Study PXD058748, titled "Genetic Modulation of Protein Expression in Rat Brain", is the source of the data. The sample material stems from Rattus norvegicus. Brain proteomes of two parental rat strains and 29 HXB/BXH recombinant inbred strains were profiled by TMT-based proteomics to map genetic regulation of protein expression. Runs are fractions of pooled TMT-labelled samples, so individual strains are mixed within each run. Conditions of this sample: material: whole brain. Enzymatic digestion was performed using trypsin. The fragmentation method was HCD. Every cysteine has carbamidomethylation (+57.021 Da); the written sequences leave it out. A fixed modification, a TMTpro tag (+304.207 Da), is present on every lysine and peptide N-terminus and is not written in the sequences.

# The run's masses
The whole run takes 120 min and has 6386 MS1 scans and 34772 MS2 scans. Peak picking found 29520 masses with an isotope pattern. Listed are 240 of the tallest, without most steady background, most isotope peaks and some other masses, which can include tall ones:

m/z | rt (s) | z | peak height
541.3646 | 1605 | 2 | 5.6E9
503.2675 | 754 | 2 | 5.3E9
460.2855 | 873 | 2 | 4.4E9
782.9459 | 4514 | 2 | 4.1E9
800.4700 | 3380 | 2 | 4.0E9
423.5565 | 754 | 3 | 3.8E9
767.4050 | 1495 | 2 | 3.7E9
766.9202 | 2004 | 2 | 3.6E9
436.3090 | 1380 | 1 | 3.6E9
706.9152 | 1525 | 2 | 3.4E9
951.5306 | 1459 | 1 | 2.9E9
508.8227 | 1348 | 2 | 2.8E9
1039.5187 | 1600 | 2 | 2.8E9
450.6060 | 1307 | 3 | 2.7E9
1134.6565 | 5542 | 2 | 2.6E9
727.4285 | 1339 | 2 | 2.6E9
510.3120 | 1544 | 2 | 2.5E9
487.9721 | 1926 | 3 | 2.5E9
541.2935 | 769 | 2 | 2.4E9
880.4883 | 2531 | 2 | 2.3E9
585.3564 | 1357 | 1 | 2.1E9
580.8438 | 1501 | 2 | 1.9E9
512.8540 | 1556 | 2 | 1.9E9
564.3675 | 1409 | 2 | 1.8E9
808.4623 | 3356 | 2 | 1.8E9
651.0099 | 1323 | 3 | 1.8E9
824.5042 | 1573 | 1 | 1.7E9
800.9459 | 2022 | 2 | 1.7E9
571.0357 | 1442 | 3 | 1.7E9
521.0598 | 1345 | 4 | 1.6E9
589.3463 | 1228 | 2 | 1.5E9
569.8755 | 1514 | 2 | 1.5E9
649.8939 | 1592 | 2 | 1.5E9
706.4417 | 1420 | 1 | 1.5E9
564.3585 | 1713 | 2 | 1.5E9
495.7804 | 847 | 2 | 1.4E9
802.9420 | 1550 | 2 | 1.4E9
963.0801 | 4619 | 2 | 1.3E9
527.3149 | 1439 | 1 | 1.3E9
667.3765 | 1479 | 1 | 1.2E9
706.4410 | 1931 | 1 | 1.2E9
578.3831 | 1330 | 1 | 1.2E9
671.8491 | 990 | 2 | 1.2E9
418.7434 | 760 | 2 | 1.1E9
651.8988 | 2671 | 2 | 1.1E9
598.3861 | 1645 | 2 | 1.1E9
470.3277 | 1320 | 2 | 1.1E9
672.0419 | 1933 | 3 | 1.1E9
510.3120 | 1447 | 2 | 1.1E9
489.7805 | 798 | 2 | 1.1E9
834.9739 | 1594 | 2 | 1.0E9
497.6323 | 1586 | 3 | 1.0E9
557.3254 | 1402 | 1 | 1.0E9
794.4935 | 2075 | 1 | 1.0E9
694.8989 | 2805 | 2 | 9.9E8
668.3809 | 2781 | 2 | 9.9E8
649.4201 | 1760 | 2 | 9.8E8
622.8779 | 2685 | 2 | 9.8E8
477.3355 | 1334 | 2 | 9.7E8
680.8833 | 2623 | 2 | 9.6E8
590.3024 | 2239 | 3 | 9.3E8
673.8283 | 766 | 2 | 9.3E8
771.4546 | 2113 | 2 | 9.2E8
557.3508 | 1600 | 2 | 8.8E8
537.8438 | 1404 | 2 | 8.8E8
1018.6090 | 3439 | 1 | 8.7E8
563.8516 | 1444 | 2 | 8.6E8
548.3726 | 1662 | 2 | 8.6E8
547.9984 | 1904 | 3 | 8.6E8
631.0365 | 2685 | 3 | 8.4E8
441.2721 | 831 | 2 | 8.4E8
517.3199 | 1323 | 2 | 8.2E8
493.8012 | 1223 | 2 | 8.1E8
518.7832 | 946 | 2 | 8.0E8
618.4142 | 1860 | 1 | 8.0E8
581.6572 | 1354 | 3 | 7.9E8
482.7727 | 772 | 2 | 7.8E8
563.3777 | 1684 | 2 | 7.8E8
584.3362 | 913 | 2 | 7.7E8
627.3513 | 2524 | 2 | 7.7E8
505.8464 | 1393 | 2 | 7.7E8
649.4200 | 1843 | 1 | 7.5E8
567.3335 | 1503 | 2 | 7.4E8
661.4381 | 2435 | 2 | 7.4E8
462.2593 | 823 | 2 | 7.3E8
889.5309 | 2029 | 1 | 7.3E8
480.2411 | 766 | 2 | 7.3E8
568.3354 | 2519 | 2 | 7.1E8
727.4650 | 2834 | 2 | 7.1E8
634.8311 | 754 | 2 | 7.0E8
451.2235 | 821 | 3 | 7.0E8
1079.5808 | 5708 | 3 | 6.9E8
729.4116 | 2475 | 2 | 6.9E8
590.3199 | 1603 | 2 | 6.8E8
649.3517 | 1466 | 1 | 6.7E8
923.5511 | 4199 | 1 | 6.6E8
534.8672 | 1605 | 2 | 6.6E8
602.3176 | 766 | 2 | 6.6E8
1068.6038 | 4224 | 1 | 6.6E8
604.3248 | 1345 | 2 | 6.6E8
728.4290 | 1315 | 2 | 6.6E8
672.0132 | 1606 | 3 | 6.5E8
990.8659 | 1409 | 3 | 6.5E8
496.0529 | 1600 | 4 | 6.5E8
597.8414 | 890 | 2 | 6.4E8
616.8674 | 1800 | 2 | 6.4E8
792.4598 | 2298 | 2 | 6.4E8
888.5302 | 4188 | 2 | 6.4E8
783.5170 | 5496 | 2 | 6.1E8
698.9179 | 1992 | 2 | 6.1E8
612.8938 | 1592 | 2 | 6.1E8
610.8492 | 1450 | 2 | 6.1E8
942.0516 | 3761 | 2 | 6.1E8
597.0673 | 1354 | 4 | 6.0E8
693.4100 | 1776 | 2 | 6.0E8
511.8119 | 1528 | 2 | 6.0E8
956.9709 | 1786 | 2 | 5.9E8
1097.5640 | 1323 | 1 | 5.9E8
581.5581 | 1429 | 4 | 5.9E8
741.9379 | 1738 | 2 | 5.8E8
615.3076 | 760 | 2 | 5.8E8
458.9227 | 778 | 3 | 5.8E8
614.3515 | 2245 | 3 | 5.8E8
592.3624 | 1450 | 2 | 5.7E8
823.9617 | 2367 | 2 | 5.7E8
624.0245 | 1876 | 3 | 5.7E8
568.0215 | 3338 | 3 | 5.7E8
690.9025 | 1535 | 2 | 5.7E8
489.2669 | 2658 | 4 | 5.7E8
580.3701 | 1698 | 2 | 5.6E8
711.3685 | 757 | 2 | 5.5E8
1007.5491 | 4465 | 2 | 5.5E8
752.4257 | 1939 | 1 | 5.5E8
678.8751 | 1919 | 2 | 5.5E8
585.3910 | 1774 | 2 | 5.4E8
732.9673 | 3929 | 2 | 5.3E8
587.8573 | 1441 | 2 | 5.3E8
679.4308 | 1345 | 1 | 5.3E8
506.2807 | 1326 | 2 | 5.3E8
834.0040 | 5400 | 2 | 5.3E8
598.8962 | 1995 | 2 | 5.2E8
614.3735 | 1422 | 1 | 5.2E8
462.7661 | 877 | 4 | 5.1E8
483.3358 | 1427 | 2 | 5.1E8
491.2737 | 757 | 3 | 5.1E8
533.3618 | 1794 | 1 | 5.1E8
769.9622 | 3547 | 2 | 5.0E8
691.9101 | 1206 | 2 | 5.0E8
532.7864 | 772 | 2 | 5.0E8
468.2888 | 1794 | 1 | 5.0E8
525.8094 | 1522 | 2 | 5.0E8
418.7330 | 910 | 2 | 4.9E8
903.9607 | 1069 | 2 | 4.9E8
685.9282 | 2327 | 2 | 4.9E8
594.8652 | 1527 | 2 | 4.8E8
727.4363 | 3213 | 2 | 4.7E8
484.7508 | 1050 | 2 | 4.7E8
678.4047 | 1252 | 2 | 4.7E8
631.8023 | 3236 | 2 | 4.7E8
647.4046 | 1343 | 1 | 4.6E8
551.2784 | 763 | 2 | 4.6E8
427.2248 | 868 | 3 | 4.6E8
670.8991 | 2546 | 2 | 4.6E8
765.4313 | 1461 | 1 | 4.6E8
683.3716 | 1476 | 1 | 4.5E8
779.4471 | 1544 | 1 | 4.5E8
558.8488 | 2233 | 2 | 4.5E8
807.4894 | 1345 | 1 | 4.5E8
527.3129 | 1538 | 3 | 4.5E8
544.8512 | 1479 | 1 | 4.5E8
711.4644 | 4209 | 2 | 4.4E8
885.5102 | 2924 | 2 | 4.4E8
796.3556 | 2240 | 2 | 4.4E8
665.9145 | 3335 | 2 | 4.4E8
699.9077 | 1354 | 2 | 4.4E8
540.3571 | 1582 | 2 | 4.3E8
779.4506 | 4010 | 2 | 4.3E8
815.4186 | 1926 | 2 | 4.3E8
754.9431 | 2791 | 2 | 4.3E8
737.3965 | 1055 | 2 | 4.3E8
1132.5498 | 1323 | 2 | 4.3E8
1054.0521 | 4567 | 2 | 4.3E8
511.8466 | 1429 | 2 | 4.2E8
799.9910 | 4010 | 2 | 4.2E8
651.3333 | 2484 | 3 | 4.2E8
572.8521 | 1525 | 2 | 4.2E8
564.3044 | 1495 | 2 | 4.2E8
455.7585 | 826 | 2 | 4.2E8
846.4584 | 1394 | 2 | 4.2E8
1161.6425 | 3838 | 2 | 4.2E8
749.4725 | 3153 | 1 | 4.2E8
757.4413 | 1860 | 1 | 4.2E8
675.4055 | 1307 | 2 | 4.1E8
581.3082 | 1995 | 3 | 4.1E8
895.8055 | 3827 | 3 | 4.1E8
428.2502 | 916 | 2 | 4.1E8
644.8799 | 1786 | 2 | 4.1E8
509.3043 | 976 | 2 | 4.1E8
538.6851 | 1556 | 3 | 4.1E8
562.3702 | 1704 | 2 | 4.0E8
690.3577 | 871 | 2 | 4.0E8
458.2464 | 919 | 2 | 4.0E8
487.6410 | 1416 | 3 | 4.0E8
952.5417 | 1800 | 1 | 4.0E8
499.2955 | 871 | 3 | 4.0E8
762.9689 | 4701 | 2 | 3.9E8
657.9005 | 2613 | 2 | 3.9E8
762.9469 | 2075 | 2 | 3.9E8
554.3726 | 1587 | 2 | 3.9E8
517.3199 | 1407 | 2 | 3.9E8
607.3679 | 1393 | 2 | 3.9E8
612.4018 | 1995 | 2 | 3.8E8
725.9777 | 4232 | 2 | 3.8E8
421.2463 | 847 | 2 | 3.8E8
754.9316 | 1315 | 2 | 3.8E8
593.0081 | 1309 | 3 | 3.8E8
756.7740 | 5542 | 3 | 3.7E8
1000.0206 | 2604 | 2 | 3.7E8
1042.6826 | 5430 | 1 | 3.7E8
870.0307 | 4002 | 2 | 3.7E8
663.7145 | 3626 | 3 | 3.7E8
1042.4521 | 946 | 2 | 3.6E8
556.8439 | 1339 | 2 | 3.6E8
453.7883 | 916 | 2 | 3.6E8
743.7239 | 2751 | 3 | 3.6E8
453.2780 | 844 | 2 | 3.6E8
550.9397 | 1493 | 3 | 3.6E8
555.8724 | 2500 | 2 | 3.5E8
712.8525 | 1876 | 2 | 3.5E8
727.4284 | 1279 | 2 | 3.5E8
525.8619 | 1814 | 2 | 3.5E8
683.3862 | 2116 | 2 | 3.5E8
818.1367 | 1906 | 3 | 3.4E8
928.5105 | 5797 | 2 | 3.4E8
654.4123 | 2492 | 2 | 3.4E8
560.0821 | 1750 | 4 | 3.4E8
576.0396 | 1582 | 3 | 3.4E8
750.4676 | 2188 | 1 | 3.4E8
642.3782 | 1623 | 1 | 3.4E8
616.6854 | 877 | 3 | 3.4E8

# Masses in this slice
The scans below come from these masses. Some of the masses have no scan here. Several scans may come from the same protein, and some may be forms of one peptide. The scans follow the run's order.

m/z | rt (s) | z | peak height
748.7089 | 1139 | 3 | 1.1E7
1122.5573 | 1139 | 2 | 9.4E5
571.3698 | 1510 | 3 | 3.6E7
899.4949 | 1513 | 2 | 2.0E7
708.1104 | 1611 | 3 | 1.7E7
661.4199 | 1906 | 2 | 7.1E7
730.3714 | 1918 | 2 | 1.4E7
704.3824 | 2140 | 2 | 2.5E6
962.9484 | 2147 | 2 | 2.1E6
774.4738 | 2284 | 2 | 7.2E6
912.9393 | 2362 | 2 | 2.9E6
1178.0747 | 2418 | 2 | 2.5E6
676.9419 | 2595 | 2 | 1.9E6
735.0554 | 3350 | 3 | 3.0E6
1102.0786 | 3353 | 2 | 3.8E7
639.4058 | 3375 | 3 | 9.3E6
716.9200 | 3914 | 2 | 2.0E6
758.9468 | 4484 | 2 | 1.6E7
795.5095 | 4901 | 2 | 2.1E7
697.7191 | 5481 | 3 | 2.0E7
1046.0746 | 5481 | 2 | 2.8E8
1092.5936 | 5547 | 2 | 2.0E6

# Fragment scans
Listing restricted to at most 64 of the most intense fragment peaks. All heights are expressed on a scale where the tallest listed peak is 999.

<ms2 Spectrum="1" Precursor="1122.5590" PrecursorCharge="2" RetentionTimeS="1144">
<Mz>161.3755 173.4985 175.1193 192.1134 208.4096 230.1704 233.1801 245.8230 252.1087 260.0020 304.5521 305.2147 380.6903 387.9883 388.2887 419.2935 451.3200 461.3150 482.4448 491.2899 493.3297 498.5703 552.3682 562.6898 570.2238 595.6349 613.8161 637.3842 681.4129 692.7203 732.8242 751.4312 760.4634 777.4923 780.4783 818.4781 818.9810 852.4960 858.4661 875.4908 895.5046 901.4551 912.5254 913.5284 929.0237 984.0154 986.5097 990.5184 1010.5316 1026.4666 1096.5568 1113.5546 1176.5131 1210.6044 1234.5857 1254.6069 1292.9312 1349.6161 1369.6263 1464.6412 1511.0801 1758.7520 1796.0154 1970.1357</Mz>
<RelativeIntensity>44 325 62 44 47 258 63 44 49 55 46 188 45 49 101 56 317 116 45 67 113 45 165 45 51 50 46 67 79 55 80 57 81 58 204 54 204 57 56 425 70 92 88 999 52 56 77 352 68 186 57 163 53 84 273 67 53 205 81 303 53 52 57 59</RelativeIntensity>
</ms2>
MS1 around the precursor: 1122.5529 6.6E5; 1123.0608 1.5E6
Candidate: RVAEDDEDDDVETK
Match confidence: secure
Protein: Prothymosin alpha (Ptma, P06302)
Marked peaks:
intact tag: 305.2147
y(1): 451.3200
b(1): 461.3150
y(2): 552.3682
y(3): 681.4129
b(10)++: 732.8242
b(4): 760.4634
y(4): 780.4783
b(5)-NH3: 858.4661
b(5): 875.4908
y(5): 895.5046
b(6): 990.5184
y(6): 1010.5316
precursor-H2O++: 1113.5546
b(8): 1234.5857
y(8): 1254.6069
b(9): 1349.6161
y(9): 1369.6263
b(10): 1464.6412

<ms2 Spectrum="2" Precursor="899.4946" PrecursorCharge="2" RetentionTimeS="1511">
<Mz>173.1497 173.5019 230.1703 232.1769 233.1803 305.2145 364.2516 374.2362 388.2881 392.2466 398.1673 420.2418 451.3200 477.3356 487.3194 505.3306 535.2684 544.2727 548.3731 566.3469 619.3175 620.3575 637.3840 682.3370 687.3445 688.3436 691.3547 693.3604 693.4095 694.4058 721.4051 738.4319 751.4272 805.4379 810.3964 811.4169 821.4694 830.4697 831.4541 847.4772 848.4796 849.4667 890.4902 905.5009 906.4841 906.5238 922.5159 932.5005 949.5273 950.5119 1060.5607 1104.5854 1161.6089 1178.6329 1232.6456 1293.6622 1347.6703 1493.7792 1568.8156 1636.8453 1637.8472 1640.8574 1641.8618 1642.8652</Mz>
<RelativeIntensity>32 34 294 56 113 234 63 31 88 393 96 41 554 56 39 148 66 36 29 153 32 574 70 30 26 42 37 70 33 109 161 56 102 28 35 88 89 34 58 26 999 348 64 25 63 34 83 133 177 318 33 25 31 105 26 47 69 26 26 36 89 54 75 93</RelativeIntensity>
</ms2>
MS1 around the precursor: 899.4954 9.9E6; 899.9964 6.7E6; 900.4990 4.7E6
Candidate: SIDTQTPGGADK
Match confidence: secure
Protein: Family with sequence similarity 117, member B (Fam117b, F1M8D5)
Marked peaks:
intact tag: 305.2145
a(1): 364.2516
b(1): 392.2466
int(PGGAD): 398.1673
y(1): 451.3200
a(2): 477.3356
b(2)-H2O: 487.3194
b(2): 505.3306
y(2): 566.3469
b(3): 620.3575
y(3): 637.3840
a(4): 693.4095
y(4): 694.4058
b(4): 721.4051
y(5): 751.4272
a(5): 821.4694
y(6)-H2O: 830.4697
b(5)-H2O: 831.4541
y(6): 848.4796
b(5): 849.4667
precursor-H2O++: 890.4902
a(6): 922.5159
b(6)-H2O: 932.5005
y(7): 949.5273
b(6): 950.5119
y(8)-NH3: 1060.5607
b(8): 1104.5854
b(9): 1161.6089
y(9): 1178.6329
b(10): 1232.6456
y(10): 1293.6622
b(11): 1347.6703

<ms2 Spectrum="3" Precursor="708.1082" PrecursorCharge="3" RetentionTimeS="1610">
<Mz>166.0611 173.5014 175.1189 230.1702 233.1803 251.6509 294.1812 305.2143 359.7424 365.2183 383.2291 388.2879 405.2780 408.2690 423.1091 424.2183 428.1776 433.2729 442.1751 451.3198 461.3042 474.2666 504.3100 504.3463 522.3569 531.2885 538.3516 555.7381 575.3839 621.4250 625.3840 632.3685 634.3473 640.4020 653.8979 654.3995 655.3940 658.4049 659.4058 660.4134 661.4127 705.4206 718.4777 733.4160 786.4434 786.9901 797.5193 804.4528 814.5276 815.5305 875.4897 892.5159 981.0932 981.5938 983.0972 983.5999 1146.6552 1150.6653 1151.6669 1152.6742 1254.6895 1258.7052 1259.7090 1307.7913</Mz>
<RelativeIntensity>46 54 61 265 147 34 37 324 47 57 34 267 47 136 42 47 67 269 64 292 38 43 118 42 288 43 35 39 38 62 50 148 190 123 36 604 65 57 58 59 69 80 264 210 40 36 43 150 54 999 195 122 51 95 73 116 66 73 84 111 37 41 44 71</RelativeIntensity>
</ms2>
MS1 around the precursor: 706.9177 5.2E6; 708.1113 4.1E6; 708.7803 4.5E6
Candidate: QAQTAAKPPVAK
Match confidence: secure
Protein: Gamma-aminobutyric acid receptor subunit alpha-6 (Gabra6, P30191)
Marked peaks:
int(PPV): 294.1812
intact tag: 305.2143
y(4)++: 359.7424
int(PPVA): 365.2183
a(1): 405.2780
y(5)++: 408.2690
b(1): 433.2729
y(1): 451.3198
b(2): 504.3100
y(2)-H2O: 504.3463
y(2): 522.3569
int(AAK): 575.3839
y(3): 621.4250
b(3): 632.3685
b(7)++: 654.3995
a(4): 705.4206
y(4): 718.4777
b(4): 733.4160
b(5)-H2O: 786.4434
b(5): 804.4528
y(5): 815.5305
b(6): 875.4897
b(7): 1307.7913

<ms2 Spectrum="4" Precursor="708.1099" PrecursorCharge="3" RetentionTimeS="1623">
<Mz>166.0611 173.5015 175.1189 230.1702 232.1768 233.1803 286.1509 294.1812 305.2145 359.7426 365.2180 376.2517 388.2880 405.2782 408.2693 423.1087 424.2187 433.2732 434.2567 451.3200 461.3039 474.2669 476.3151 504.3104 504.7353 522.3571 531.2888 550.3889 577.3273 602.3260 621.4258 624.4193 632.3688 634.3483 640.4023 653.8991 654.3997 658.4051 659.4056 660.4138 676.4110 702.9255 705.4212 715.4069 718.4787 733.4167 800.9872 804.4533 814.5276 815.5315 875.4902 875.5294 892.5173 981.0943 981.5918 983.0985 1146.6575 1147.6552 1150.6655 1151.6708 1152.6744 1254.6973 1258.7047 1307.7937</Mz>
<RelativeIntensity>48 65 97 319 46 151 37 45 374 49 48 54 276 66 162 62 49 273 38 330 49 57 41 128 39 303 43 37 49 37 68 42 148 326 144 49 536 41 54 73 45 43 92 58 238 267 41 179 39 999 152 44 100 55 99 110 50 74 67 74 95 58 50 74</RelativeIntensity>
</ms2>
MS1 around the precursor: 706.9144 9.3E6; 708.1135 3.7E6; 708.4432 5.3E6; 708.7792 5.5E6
The same precursor as scan 3 and at about the same time. Recurring here: scan 3's b(7)++, y(1), y(2), y(3), y(4), y(4)++, y(5) and y(5)++.
Candidate: QAQTAAKPPVAK
Match confidence: secure
Protein: Gamma-aminobutyric acid receptor subunit alpha-6 (Gabra6, P30191)
Marked peaks:
int(PPV): 294.1812
intact tag: 305.2145
y(4)++: 359.7426
int(PPVA): 365.2180
a(1): 405.2782
y(5)++: 408.2693
b(1): 433.2732
y(1): 451.3200
a(2): 476.3151
b(2): 504.3104
y(2): 522.3571
y(3): 621.4258
y(6)++: 624.4193
b(3): 632.3688
b(7)++: 654.3997
b(8)++: 702.9255
a(4): 705.4212
b(4)-H2O: 715.4069
y(4): 718.4787
b(4): 733.4167
b(10)++: 800.9872
b(5): 804.4533
y(5): 815.5315
b(6): 875.4902
b(7): 1307.7937

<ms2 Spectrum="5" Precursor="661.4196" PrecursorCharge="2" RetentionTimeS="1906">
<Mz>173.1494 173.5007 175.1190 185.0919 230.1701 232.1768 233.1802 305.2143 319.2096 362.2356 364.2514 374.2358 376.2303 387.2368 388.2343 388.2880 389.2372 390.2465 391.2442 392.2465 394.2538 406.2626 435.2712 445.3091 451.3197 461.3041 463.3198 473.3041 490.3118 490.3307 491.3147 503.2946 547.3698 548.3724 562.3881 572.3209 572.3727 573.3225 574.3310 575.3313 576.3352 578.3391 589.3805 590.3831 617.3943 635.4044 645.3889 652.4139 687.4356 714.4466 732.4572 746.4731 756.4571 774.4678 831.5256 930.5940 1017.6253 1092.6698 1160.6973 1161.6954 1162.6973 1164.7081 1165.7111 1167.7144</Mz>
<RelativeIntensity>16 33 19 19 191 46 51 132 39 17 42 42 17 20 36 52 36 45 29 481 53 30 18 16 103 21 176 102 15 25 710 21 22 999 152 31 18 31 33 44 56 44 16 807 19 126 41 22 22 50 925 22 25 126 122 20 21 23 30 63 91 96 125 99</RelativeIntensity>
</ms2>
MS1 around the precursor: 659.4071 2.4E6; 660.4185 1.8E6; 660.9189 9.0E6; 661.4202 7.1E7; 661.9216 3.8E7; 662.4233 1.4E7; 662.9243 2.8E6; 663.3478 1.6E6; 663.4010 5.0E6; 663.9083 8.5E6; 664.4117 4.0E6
Candidate: TLAPSPK
Match confidence: favoured
Protein: Mitotic checkpoint serine/threonine-protein kinase BUB1 (Bub1, A6HQ28), if the peptide is right
Marked peaks:
int(PS): 185.0919
intact tag: 305.2143
b(1): 406.2626
y(1): 451.3197
y(2): 548.3724
a(3): 562.3881
b(3)-H2O: 572.3727
b(3): 590.3831
y(3)-H2O: 617.3943
y(3): 635.4044
precursor-H2O++: 652.4139
b(4): 687.4356
y(4)-H2O: 714.4466
y(4): 732.4572
a(5): 746.4731
b(5)-H2O: 756.4571
b(5): 774.4678

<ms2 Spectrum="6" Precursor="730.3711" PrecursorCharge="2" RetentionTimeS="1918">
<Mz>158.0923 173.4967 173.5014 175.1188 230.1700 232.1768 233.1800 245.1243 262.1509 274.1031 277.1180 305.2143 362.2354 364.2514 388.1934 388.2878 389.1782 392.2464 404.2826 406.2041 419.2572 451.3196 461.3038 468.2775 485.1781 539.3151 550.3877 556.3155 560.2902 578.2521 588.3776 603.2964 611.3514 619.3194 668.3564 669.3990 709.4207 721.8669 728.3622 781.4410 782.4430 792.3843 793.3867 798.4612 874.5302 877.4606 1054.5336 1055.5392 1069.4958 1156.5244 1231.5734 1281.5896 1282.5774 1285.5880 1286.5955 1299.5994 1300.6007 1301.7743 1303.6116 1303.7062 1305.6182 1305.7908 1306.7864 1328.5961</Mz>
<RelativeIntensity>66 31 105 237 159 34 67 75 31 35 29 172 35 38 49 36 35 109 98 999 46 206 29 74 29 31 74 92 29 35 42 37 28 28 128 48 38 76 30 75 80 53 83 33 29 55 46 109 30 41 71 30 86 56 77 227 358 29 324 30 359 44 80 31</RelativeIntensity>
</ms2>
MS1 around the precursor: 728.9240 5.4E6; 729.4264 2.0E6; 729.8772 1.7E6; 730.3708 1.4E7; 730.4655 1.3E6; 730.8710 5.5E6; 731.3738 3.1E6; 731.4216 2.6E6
Candidate: SFELTGDGSSR
Match confidence: secure
Protein: Coiled-coil domain containing 92 (Ccdc92, A0ABK0LGU1)
Marked peaks:
y(1)-NH3: 158.0923
y(1): 175.1188
y(2)-NH3: 245.1243
y(2): 262.1509
int(TGD): 274.1031
intact tag: 305.2143
a(1): 364.2514
y(4)-H2O: 388.1934
y(4)-NH3: 389.1782
b(1): 392.2464
y(4): 406.2041
b(2): 539.3151
y(6): 578.2521
b(3): 668.3564
b(4): 781.4410
y(8): 792.3843
b(7): 1054.5336

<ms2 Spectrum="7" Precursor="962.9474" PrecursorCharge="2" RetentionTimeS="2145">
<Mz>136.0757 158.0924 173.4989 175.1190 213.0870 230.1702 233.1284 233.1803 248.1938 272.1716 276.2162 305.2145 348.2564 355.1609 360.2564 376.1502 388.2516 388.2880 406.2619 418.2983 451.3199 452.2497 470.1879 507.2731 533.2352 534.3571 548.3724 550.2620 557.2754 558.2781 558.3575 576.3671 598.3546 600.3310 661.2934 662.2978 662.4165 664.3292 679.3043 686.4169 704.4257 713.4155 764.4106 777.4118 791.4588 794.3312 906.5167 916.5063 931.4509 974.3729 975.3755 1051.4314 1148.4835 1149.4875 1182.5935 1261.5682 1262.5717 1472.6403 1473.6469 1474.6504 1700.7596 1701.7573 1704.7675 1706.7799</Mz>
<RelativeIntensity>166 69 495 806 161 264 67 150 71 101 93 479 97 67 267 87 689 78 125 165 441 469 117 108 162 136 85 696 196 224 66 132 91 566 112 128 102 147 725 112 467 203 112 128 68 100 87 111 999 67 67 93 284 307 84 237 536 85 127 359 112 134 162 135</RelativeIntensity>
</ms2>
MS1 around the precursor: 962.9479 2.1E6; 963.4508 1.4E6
Candidate: M(ox)PDLPGAEDEPYDR
Match confidence: secure
Protein: Kynurenine--oxoglutarate transaminase 1 (Kyat1, Q08415)
Marked peaks:
Imm-Y: 136.0757
y(1)-NH3: 158.0924
y(1): 175.1190
intact tag: 305.2145
int(PGAE): 355.1609
int(PYD): 376.1502
b(1): 452.2497
int(PGAED): 470.1879
y(4)-NH3: 533.2352
y(4): 550.2620
b(3)-CH4SO: 600.3310
y(5)-H2O: 661.2934
b(3): 664.3292
y(5): 679.3043
b(4)-CH4SO: 713.4155
b(4): 777.4118
y(6): 794.3312
y(9): 1051.4314
y(10): 1148.4835
y(10) iso1: 1149.4875
b(9)-CH4SO: 1182.5935
y(11): 1261.5682
y(13): 1473.6469

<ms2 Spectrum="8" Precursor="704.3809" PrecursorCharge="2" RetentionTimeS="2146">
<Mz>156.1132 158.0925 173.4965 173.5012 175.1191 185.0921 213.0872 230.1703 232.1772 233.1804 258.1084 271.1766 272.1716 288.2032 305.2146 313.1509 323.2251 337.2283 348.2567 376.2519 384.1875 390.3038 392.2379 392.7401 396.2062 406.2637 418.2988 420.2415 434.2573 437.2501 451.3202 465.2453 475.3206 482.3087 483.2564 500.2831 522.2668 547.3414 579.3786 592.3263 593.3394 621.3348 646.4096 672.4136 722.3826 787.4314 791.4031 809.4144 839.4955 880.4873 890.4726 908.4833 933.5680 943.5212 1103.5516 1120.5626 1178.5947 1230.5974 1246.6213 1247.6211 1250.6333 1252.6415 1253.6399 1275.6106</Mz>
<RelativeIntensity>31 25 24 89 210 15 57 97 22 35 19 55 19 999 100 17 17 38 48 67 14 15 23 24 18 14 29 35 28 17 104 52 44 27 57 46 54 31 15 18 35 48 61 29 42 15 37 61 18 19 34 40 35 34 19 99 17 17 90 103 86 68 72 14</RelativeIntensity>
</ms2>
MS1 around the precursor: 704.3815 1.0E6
Candidate: CGVTSVPDIR
Match confidence: secure
Protein: Integrin-linked kinase-associated serine/threonine phosphatase 2C (Ilkap, Q9Z1Z6)
Marked peaks:
y(1)-NH3: 158.0925
y(1): 175.1191
int(PD-CO): 185.0921
int(PD): 213.0872
y(2)-NH3: 271.1766
y(2): 288.2032
intact tag: 305.2146
a(1): 437.2501
b(1): 465.2453
y(4)-NH3: 483.2564
y(4): 500.2831
b(2): 522.2668
a(3): 593.3394
b(3): 621.3348
b(4): 722.3826
y(7): 787.4314
b(5)-H2O: 791.4031
b(5): 809.4144
a(6): 880.4873
b(6)-H2O: 890.4726
b(6): 908.4833
y(9): 943.5212
b(8): 1120.5626

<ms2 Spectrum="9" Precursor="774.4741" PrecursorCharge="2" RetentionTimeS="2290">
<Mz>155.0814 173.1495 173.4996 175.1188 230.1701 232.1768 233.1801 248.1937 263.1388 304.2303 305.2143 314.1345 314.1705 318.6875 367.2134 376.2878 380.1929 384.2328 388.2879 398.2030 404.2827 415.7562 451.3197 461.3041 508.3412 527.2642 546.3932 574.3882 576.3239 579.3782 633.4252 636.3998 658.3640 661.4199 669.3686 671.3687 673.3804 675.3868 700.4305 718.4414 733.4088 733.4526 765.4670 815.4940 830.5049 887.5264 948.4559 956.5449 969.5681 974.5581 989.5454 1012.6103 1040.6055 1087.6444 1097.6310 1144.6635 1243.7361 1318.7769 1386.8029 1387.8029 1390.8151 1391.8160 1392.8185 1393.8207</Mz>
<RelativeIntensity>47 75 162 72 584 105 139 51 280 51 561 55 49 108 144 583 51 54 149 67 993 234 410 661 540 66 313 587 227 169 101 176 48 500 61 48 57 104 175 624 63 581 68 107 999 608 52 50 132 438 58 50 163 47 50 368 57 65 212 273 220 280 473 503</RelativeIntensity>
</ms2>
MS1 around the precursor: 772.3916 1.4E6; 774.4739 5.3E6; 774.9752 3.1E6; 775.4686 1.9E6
Candidate: VGLSGPPGAGK
Match confidence: secure
Protein: Metabolism of cobalamin associated A (Mmaa, A0ABK0LT57)
Marked peaks:
int(GP): 155.0814
intact tag: 305.2143
a(1): 376.2878
int(PPGAG): 380.1929
b(1): 404.2827
y(6)++: 415.7562
y(1): 451.3197
b(2): 461.3041
y(2): 508.3412
a(3): 546.3932
b(3): 574.3882
y(3): 579.3782
a(4): 633.4252
y(4): 636.3998
b(4): 661.4199
b(5)-H2O: 700.4305
b(5): 718.4414
y(5): 733.4526
precursor-H2O++: 765.4670
b(6): 815.4940
y(6): 830.5049
y(7): 887.5264
y(8)-H2O: 956.5449
b(8): 969.5681
y(8): 974.5581
a(9): 1012.6103
b(9): 1040.6055
y(9): 1087.6444
b(10): 1097.6310
y(10): 1144.6635

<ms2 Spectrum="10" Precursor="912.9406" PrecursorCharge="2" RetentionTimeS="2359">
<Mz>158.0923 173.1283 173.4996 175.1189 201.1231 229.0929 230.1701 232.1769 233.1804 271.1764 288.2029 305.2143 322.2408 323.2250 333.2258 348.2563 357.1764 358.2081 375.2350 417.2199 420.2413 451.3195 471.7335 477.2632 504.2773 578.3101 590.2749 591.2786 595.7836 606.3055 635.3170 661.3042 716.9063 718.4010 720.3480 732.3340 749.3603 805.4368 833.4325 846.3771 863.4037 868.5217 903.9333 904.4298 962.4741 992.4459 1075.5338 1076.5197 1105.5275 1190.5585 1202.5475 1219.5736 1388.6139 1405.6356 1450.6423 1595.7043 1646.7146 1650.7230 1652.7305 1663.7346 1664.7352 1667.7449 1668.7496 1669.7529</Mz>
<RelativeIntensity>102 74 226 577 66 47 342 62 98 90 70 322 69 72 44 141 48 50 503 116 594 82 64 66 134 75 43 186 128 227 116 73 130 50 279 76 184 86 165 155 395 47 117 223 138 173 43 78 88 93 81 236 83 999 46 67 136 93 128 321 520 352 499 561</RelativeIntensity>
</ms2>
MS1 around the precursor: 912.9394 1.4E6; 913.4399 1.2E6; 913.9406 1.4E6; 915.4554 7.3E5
Candidate: DGENLENNMESLR
Match confidence: secure
Protein: Ras GTPase-activating protein 3 (Rasa3, Q9QYJ2)
Marked peaks:
y(1)-NH3: 158.0923
int(SL-CO): 173.1283
y(1): 175.1189
int(SL): 201.1231
int(NN): 229.0929
y(2)-NH3: 271.1764
y(2): 288.2029
intact tag: 305.2143
int(ENL): 357.1764
y(3)-NH3: 358.2081
y(3): 375.2350
b(1): 420.2413
b(2): 477.2632
y(4): 504.2773
a(3): 578.3101
b(3): 606.3055
y(5): 635.3170
b(4): 720.3480
y(6)-NH3: 732.3340
y(6): 749.3603
a(5): 805.4368
b(5): 833.4325
y(7)-NH3: 846.3771
y(7): 863.4037
precursor-H2O++: 903.9333
precursor-NH3++: 904.4298
b(6): 962.4741
y(8): 992.4459
b(7): 1076.5197
y(9): 1105.5275
b(8): 1190.5585
y(10)-NH3: 1202.5475
y(10): 1219.5736
y(12)-NH3: 1388.6139
y(12): 1405.6356
b(10): 1450.6423

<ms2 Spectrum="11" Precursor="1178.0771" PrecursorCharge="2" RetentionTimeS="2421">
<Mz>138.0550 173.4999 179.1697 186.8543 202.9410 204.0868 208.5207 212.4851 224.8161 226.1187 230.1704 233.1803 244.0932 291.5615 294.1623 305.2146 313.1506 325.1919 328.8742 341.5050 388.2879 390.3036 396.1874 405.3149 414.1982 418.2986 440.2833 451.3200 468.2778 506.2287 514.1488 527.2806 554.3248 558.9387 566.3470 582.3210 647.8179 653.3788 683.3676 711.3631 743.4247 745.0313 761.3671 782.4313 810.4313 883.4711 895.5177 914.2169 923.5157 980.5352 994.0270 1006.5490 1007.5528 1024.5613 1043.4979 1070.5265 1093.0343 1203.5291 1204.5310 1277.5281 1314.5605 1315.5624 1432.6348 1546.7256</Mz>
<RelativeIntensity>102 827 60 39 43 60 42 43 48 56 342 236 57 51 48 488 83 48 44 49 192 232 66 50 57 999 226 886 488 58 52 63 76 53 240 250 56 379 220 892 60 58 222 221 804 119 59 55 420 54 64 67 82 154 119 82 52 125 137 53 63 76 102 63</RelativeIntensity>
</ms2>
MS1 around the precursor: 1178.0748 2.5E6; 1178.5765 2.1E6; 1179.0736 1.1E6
Candidate: YNEVLTQCCTESDK
Match confidence: secure
Protein: Albumin (Alb, P02770)
Marked peaks:
int(NE): 244.0932
intact tag: 305.2146
a(1): 440.2833
y(1): 451.3200
b(1): 468.2778
a(2): 554.3248
y(2): 566.3470
b(2): 582.3210
y(3): 653.3788
a(3): 683.3676
b(3): 711.3631
a(4): 782.4313
b(4): 810.4313
y(5): 883.4711
a(5): 895.5177
b(5): 923.5157
b(6)-H2O: 1006.5490
b(6)-H2O iso1: 1007.5528
b(6): 1024.5613
y(6): 1043.4979
y(7): 1203.5291
y(7) iso1: 1204.5310
y(8)-NH3: 1314.5605
y(8)-NH3 iso1: 1315.5624
y(9): 1432.6348

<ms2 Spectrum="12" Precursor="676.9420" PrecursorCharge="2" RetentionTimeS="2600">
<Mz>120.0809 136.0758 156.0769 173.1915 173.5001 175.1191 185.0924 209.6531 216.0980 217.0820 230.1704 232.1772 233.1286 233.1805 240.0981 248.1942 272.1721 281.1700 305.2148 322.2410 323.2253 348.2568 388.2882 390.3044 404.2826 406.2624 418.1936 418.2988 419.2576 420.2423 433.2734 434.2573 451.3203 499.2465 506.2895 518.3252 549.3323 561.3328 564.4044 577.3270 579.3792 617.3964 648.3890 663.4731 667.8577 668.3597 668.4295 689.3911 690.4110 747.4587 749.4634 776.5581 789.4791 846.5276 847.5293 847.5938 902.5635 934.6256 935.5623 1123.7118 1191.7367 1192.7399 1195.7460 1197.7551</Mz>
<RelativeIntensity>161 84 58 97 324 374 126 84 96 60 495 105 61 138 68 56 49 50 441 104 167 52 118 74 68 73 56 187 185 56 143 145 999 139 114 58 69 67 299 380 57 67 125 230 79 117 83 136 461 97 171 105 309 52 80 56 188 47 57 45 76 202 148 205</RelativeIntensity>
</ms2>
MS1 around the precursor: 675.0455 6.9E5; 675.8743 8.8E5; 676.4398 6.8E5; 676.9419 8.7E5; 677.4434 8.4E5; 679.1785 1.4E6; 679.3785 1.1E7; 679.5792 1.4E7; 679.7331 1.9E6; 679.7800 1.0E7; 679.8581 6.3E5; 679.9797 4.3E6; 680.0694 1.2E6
Candidate: NSAIVLK
Match confidence: probable
Protein: Apoptotic protease-activating factor 1 (Apaf1, Q9EPV5)
Marked peaks:
intact tag: 305.2148
b(1): 419.2576
y(1): 451.3203
b(2): 506.2895
a(3): 549.3323
y(2): 564.4044
b(3): 577.3270
y(3): 663.4731
precursor-NH3++: 668.4295
b(4): 690.4110
y(4): 776.5581
b(5): 789.4791
y(5): 847.5938
b(6): 902.5635
y(6): 934.6256

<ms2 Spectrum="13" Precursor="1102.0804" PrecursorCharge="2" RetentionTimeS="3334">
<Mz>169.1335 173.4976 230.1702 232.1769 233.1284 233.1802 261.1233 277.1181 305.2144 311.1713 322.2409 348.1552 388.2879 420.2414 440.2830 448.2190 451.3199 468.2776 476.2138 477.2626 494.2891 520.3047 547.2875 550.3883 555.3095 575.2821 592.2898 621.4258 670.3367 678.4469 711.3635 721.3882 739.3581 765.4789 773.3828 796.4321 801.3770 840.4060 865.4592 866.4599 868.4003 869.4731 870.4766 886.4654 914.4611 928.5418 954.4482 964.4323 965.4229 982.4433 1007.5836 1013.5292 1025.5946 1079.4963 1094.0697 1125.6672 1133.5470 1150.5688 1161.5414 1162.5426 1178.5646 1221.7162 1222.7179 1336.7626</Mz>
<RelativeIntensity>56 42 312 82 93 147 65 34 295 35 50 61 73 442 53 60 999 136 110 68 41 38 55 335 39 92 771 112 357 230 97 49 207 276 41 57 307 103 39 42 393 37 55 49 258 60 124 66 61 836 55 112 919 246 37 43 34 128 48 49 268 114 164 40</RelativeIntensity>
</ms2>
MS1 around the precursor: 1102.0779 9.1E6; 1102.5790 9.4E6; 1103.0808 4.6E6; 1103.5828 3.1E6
Candidate: DGDFENPVPYSGAVK
Match confidence: secure
Protein: Endoplasmic reticulum resident protein 29 (Erp29, P52555)
Marked peaks:
int(PY-CO): 233.1284
int(PY): 261.1233
int(FE): 277.1181
intact tag: 305.2144
int(NPV): 311.1713
int(PYS): 348.1552
b(1): 420.2414
y(1): 451.3199
int(PYSGA): 476.2138
b(2): 477.2626
y(2): 550.3883
int(PYSGAV): 575.2821
b(3): 592.2898
y(3): 621.4258
y(4): 678.4469
a(4): 711.3635
b(4): 739.3581
y(5): 765.4789
a(5): 840.4060
b(5): 868.4003
y(6): 928.5418
a(6): 954.4482
b(6)-H2O: 964.4323
b(6)-NH3: 965.4229
b(6): 982.4433
y(7)-H2O: 1007.5836
y(7): 1025.5946
b(7): 1079.4963
a(8): 1150.5688
b(8)-NH3: 1161.5414
b(8)-NH3 iso1: 1162.5426
b(8): 1178.5646
y(9): 1221.7162
y(9) iso1: 1222.7179

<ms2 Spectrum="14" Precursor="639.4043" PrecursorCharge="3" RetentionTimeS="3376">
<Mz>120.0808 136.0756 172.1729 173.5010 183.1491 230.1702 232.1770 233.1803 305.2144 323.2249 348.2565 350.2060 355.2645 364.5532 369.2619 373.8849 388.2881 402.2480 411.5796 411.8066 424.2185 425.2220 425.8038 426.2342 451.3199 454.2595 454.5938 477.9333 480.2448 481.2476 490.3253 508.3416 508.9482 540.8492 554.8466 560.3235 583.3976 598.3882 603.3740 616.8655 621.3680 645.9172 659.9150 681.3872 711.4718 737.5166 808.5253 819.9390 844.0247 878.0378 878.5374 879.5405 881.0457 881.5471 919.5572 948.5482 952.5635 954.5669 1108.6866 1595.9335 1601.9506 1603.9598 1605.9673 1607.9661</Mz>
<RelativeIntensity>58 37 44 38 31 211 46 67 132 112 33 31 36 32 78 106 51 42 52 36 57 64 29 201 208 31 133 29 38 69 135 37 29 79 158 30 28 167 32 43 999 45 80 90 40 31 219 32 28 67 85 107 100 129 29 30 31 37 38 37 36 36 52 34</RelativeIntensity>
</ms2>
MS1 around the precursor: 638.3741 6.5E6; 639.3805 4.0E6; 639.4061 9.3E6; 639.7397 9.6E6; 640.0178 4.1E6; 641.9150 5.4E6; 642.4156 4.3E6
Candidate: KIEEPLFK
Match confidence: secure
Protein: Serine/threonine-protein phosphatase 2A 56 kDa regulatory subunit (Ppp2r5a, D3ZDI7)
Marked peaks:
Imm-F: 120.0808
intact tag: 305.2144
b(1)++: 369.2619
b(2)++: 425.8038
y(1): 451.3199
b(3)++: 490.3253
b(4)++: 554.8466
y(2): 598.3882
b(5)++: 603.3740
b(6)++: 659.9150
y(3): 711.4718
b(1): 737.5166
y(4): 808.5253
y(5)-H2O: 919.5572
b(4): 1108.6866

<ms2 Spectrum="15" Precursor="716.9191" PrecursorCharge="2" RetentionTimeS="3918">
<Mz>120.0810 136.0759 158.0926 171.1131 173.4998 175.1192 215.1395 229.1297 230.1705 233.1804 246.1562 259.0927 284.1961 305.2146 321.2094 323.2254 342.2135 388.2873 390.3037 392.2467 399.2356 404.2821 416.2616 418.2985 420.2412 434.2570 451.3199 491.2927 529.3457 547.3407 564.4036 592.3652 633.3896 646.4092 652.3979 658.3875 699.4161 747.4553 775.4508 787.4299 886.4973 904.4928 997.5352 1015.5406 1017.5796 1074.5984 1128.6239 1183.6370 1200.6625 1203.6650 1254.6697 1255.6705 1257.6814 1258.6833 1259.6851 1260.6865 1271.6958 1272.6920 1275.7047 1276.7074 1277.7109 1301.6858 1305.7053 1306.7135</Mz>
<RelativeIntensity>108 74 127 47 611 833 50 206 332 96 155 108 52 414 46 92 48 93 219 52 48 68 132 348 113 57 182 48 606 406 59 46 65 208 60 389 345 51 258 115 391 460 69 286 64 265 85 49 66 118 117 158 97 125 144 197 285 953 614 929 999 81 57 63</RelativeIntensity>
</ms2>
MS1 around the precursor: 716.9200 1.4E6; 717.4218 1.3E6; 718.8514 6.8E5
Candidate: LEVEELGLAR
Match confidence: secure
Protein: Testis-specific Y-encoded-like protein 5 (Tspyl5, D3ZLU5)
Marked peaks:
y(1)-NH3: 158.0926
int(LG): 171.1131
y(1): 175.1192
y(2)-NH3: 229.1297
y(2): 246.1562
int(EE): 259.0927
int(LGL): 284.1961
intact tag: 305.2146
y(3)-NH3: 342.2135
a(1): 390.3037
y(4)-NH3: 399.2356
y(4): 416.2616
b(1): 418.2985
y(5): 529.3457
b(2): 547.3407
b(3): 646.4092
y(6): 658.3875
a(4): 747.4553
b(4): 775.4508
y(7): 787.4299
y(8): 886.4973
b(5): 904.4928
y(9)-H2O: 997.5352
y(9): 1015.5406
b(6): 1017.5796
b(7): 1074.5984

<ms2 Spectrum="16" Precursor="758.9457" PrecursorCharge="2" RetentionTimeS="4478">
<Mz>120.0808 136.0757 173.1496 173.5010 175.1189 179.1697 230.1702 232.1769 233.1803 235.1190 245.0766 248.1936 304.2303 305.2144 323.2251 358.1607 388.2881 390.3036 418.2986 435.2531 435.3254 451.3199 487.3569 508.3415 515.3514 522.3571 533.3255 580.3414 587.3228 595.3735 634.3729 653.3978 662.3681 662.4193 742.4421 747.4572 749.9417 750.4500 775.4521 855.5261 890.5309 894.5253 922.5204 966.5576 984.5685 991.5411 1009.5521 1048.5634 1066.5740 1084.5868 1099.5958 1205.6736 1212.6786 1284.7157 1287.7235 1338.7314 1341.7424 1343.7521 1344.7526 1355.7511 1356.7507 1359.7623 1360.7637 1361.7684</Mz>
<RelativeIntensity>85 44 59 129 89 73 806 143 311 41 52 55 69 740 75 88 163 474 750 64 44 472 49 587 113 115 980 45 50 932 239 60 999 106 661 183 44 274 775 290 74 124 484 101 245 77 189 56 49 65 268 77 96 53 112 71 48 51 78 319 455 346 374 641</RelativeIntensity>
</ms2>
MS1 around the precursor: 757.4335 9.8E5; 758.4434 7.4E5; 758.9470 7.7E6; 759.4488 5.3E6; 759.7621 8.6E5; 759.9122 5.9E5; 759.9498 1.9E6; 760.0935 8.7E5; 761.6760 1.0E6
Candidate: IDELFSGK
Match confidence: secure
Protein: 26 kDa cell surface protein TAPA-1 (rCG_47614, A6HYA2)
Marked peaks:
Imm-F: 120.0808
int(DE): 245.0766
intact tag: 305.2144
int(DEL): 358.1607
a(1): 390.3036
b(1): 418.2986
y(1): 451.3199
y(2): 508.3415
b(2): 533.3255
y(3): 595.3735
a(3): 634.3729
b(3): 662.3681
y(4): 742.4421
a(4): 747.4572
precursor-H2O++: 749.9417
b(4): 775.4521
y(5): 855.5261
a(5): 894.5253
b(5): 922.5204
y(6)-H2O: 966.5576
y(6): 984.5685
b(6)-H2O: 991.5411
b(6): 1009.5521
b(7)-H2O: 1048.5634
b(7): 1066.5740
y(7): 1099.5958

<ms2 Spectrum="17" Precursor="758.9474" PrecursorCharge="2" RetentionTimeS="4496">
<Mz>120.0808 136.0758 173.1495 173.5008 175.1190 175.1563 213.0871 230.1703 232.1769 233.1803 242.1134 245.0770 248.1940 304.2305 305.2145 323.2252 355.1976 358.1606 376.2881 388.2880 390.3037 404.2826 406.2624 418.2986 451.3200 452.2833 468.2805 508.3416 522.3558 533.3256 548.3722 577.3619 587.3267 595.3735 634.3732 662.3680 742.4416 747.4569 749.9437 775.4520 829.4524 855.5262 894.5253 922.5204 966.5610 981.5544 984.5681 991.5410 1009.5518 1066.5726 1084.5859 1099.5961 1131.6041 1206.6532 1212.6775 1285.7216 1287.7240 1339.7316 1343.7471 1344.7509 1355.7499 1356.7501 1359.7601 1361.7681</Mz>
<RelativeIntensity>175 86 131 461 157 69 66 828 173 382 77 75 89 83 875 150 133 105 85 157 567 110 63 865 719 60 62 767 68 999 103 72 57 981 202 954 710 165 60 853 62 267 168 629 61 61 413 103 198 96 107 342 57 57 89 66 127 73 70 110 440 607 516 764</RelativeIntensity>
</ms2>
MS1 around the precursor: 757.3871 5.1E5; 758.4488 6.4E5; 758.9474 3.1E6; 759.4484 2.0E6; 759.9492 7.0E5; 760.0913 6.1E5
Same precursor as scan 16 and at about the same time. Shared peaks include that scan's b(7), y(1), y(2), y(3), y(4), y(5), y(6) and y(7).
Candidate: IDELFSGK
Match confidence: secure
Protein: 26 kDa cell surface protein TAPA-1 (rCG_47614, A6HYA2)
Marked peaks:
Imm-F: 120.0808
int(DE): 245.0770
intact tag: 305.2145
int(DEL): 358.1606
a(1): 390.3037
b(1): 418.2986
y(1): 451.3200
y(2): 508.3416
b(2): 533.3256
y(3)-H2O: 577.3619
y(3): 595.3735
a(3): 634.3732
b(3): 662.3680
y(4): 742.4416
a(4): 747.4569
precursor-H2O++: 749.9437
b(4): 775.4520
y(5): 855.5262
a(5): 894.5253
b(5): 922.5204
y(6)-H2O: 966.5610
a(6): 981.5544
y(6): 984.5681
b(6)-H2O: 991.5410
b(6): 1009.5518
b(7): 1066.5726
y(7): 1099.5961

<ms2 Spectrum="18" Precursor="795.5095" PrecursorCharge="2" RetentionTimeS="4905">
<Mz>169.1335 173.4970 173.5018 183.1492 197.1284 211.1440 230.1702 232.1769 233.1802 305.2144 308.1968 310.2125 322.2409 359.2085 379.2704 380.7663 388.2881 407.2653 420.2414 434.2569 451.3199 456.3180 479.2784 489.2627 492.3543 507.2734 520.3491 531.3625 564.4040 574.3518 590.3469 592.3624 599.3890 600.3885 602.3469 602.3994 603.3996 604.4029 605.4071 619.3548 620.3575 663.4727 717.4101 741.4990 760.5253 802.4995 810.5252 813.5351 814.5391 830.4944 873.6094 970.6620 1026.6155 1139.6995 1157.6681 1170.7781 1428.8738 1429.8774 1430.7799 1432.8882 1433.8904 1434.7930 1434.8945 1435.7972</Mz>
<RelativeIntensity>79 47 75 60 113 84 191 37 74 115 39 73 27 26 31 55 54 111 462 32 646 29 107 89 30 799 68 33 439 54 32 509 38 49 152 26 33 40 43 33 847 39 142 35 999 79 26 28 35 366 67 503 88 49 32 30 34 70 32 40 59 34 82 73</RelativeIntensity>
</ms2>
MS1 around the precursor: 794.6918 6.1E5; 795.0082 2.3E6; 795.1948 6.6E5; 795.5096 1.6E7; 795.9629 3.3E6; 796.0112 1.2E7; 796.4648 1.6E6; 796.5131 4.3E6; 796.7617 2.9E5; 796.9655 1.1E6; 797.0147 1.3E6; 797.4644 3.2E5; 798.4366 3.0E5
Candidate: DSIPLPVIK
Match confidence: secure
Protein: Ral GTPase-activating protein subunit beta (Ralgapb, P86410)
Marked peaks:
int(PV-CO): 169.1335
int(IP-CO): 183.1492
int(PV): 197.1284
int(IP): 211.1440
intact tag: 305.2144
int(PLP): 308.1968
int(LPV): 310.2125
y(4)++: 380.7663
int(PLPV): 407.2653
b(1): 420.2414
y(1): 451.3199
a(2): 479.2784
b(2)-H2O: 489.2627
b(2): 507.2734
int(PLPVI): 520.3491
y(2): 564.4040
a(3): 592.3624
b(3)-H2O: 602.3469
b(3): 620.3575
y(3): 663.4727
b(4): 717.4101
y(4): 760.5253
a(5): 802.4995
b(5): 830.4944
y(5): 873.6094
y(6): 970.6620
b(7): 1026.6155
b(8): 1139.6995
y(8): 1170.7781

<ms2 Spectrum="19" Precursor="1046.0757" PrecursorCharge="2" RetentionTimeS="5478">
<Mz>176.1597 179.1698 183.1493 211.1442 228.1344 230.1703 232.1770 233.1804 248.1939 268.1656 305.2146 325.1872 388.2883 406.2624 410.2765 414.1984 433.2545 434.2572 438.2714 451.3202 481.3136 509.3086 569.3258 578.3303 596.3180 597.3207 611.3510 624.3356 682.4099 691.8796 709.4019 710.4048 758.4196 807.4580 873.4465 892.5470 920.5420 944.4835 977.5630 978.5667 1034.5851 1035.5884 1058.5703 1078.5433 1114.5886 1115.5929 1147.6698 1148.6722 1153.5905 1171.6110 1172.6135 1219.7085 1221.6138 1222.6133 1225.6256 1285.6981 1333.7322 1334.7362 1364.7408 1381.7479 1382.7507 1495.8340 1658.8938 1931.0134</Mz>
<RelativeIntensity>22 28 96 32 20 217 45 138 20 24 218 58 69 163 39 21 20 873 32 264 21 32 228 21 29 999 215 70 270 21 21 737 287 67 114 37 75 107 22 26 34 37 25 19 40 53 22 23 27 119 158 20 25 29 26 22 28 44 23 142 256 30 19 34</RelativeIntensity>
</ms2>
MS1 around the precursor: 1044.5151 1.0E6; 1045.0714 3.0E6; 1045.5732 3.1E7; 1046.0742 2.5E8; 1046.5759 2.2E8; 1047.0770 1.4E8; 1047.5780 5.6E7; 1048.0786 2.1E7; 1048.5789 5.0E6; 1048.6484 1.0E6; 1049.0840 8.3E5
Candidate: EYLPIGGLADFCK
Match confidence: secure
Protein: Aspartate aminotransferase, mitochondrial (Got2, P00507)
Marked peaks:
int(LP-CO): 183.1493
int(LP): 211.1442
int(IGG): 228.1344
int(PIG): 268.1656
intact tag: 305.2146
int(PIGG): 325.1872
a(1): 406.2624
b(1): 434.2572
int(PIGGL): 438.2714
y(1): 451.3202
int(PIGGLA): 509.3086
a(2): 569.3258
b(2): 597.3207
y(2): 611.3510
a(3): 682.4099
b(3): 710.4048
y(3): 758.4196
b(4): 807.4580
y(4): 873.4465
a(5): 892.5470
b(5): 920.5420
y(5): 944.4835
b(6): 977.5630
b(6) iso1: 978.5667
b(7): 1034.5851
b(7) iso1: 1035.5884
y(7): 1114.5886
y(7) iso1: 1115.5929
b(8): 1147.6698
b(8) iso1: 1148.6722
y(8)-H2O: 1153.5905
y(8): 1171.6110
y(8) iso1: 1172.6135
b(10): 1333.7322
b(10) iso1: 1334.7362
y(10): 1381.7479

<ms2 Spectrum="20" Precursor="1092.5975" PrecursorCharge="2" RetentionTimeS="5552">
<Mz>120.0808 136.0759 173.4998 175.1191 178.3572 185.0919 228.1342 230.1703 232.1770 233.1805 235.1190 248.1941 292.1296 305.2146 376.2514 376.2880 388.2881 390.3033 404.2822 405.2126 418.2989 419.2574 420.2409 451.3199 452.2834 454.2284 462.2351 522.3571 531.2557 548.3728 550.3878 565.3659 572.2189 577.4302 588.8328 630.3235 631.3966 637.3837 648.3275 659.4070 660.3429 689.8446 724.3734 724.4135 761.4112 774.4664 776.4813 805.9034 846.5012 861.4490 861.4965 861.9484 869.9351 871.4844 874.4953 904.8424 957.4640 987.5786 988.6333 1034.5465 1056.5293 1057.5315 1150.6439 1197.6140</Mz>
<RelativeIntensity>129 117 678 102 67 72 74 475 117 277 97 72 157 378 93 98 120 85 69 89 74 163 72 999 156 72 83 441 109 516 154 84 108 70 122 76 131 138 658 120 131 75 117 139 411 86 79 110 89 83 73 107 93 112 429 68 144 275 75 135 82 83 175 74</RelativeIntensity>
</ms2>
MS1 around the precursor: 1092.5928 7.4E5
Candidate: NNDLILYYFSDAK
Match confidence: secure
Protein: Long-chain-fatty-acid--CoA ligase 5 (Acsl5, O88813)
Marked peaks:
Imm-F: 120.0808
Imm-Y: 136.0759
intact tag: 305.2146
b(1): 419.2574
y(1): 451.3199
y(2): 522.3571
y(3): 637.3837
b(3): 648.3275
y(4): 724.4135
b(4): 761.4112
a(5): 846.5012
y(5): 871.4844
b(5): 874.4953
b(6): 987.5786
y(6): 1034.5465
b(7): 1150.6439
y(7): 1197.6140

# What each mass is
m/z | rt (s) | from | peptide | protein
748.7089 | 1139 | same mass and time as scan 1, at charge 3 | RVAEDDEDDDVETK | Ptma
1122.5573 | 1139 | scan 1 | RVAEDDEDDDVETK | Ptma
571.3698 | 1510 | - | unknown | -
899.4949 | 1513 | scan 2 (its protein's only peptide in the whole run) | SIDTQTPGGADK | Fam117b (rests on one peptide)
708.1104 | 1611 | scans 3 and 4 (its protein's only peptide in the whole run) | QAQTAAKPPVAK | Gabra6 (rests on one peptide)
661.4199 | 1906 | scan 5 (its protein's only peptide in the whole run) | TLAPSPK (uncertain) | Bub1, if the peptide is right (rests on one peptide)
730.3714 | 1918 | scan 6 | SFELTGDGSSR | Ccdc92
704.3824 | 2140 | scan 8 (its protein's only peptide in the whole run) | CGVTSVPDIR | Ilkap (rests on one peptide)
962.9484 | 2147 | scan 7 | M(ox)PDLPGAEDEPYDR | Kyat1
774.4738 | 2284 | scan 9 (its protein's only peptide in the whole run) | VGLSGPPGAGK | Mmaa (rests on one peptide)
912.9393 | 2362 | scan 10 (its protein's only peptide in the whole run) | DGENLENNMESLR | Rasa3 (rests on one peptide)
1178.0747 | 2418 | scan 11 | YNEVLTQCCTESDK | Alb
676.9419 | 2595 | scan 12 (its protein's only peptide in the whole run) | NSAIVLK | Apaf1 (rests on one peptide)
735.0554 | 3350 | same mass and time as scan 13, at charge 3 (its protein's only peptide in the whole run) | DGDFENPVPYSGAVK | Erp29 (rests on one peptide)
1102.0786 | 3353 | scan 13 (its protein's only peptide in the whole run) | DGDFENPVPYSGAVK | Erp29 (rests on one peptide)
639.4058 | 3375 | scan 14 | KIEEPLFK | Ppp2r5a
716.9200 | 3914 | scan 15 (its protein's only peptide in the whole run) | LEVEELGLAR | Tspyl5 (rests on one peptide)
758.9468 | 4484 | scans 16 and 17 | IDELFSGK | 26 kDa cell surface protein TAPA-1 (A6HYA2)
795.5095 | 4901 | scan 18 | DSIPLPVIK | Ralgapb
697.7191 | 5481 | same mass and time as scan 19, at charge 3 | EYLPIGGLADFCK | Got2
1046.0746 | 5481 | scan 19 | EYLPIGGLADFCK | Got2
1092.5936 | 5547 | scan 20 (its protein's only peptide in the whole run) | NNDLILYYFSDAK | Acsl5 (rests on one peptide)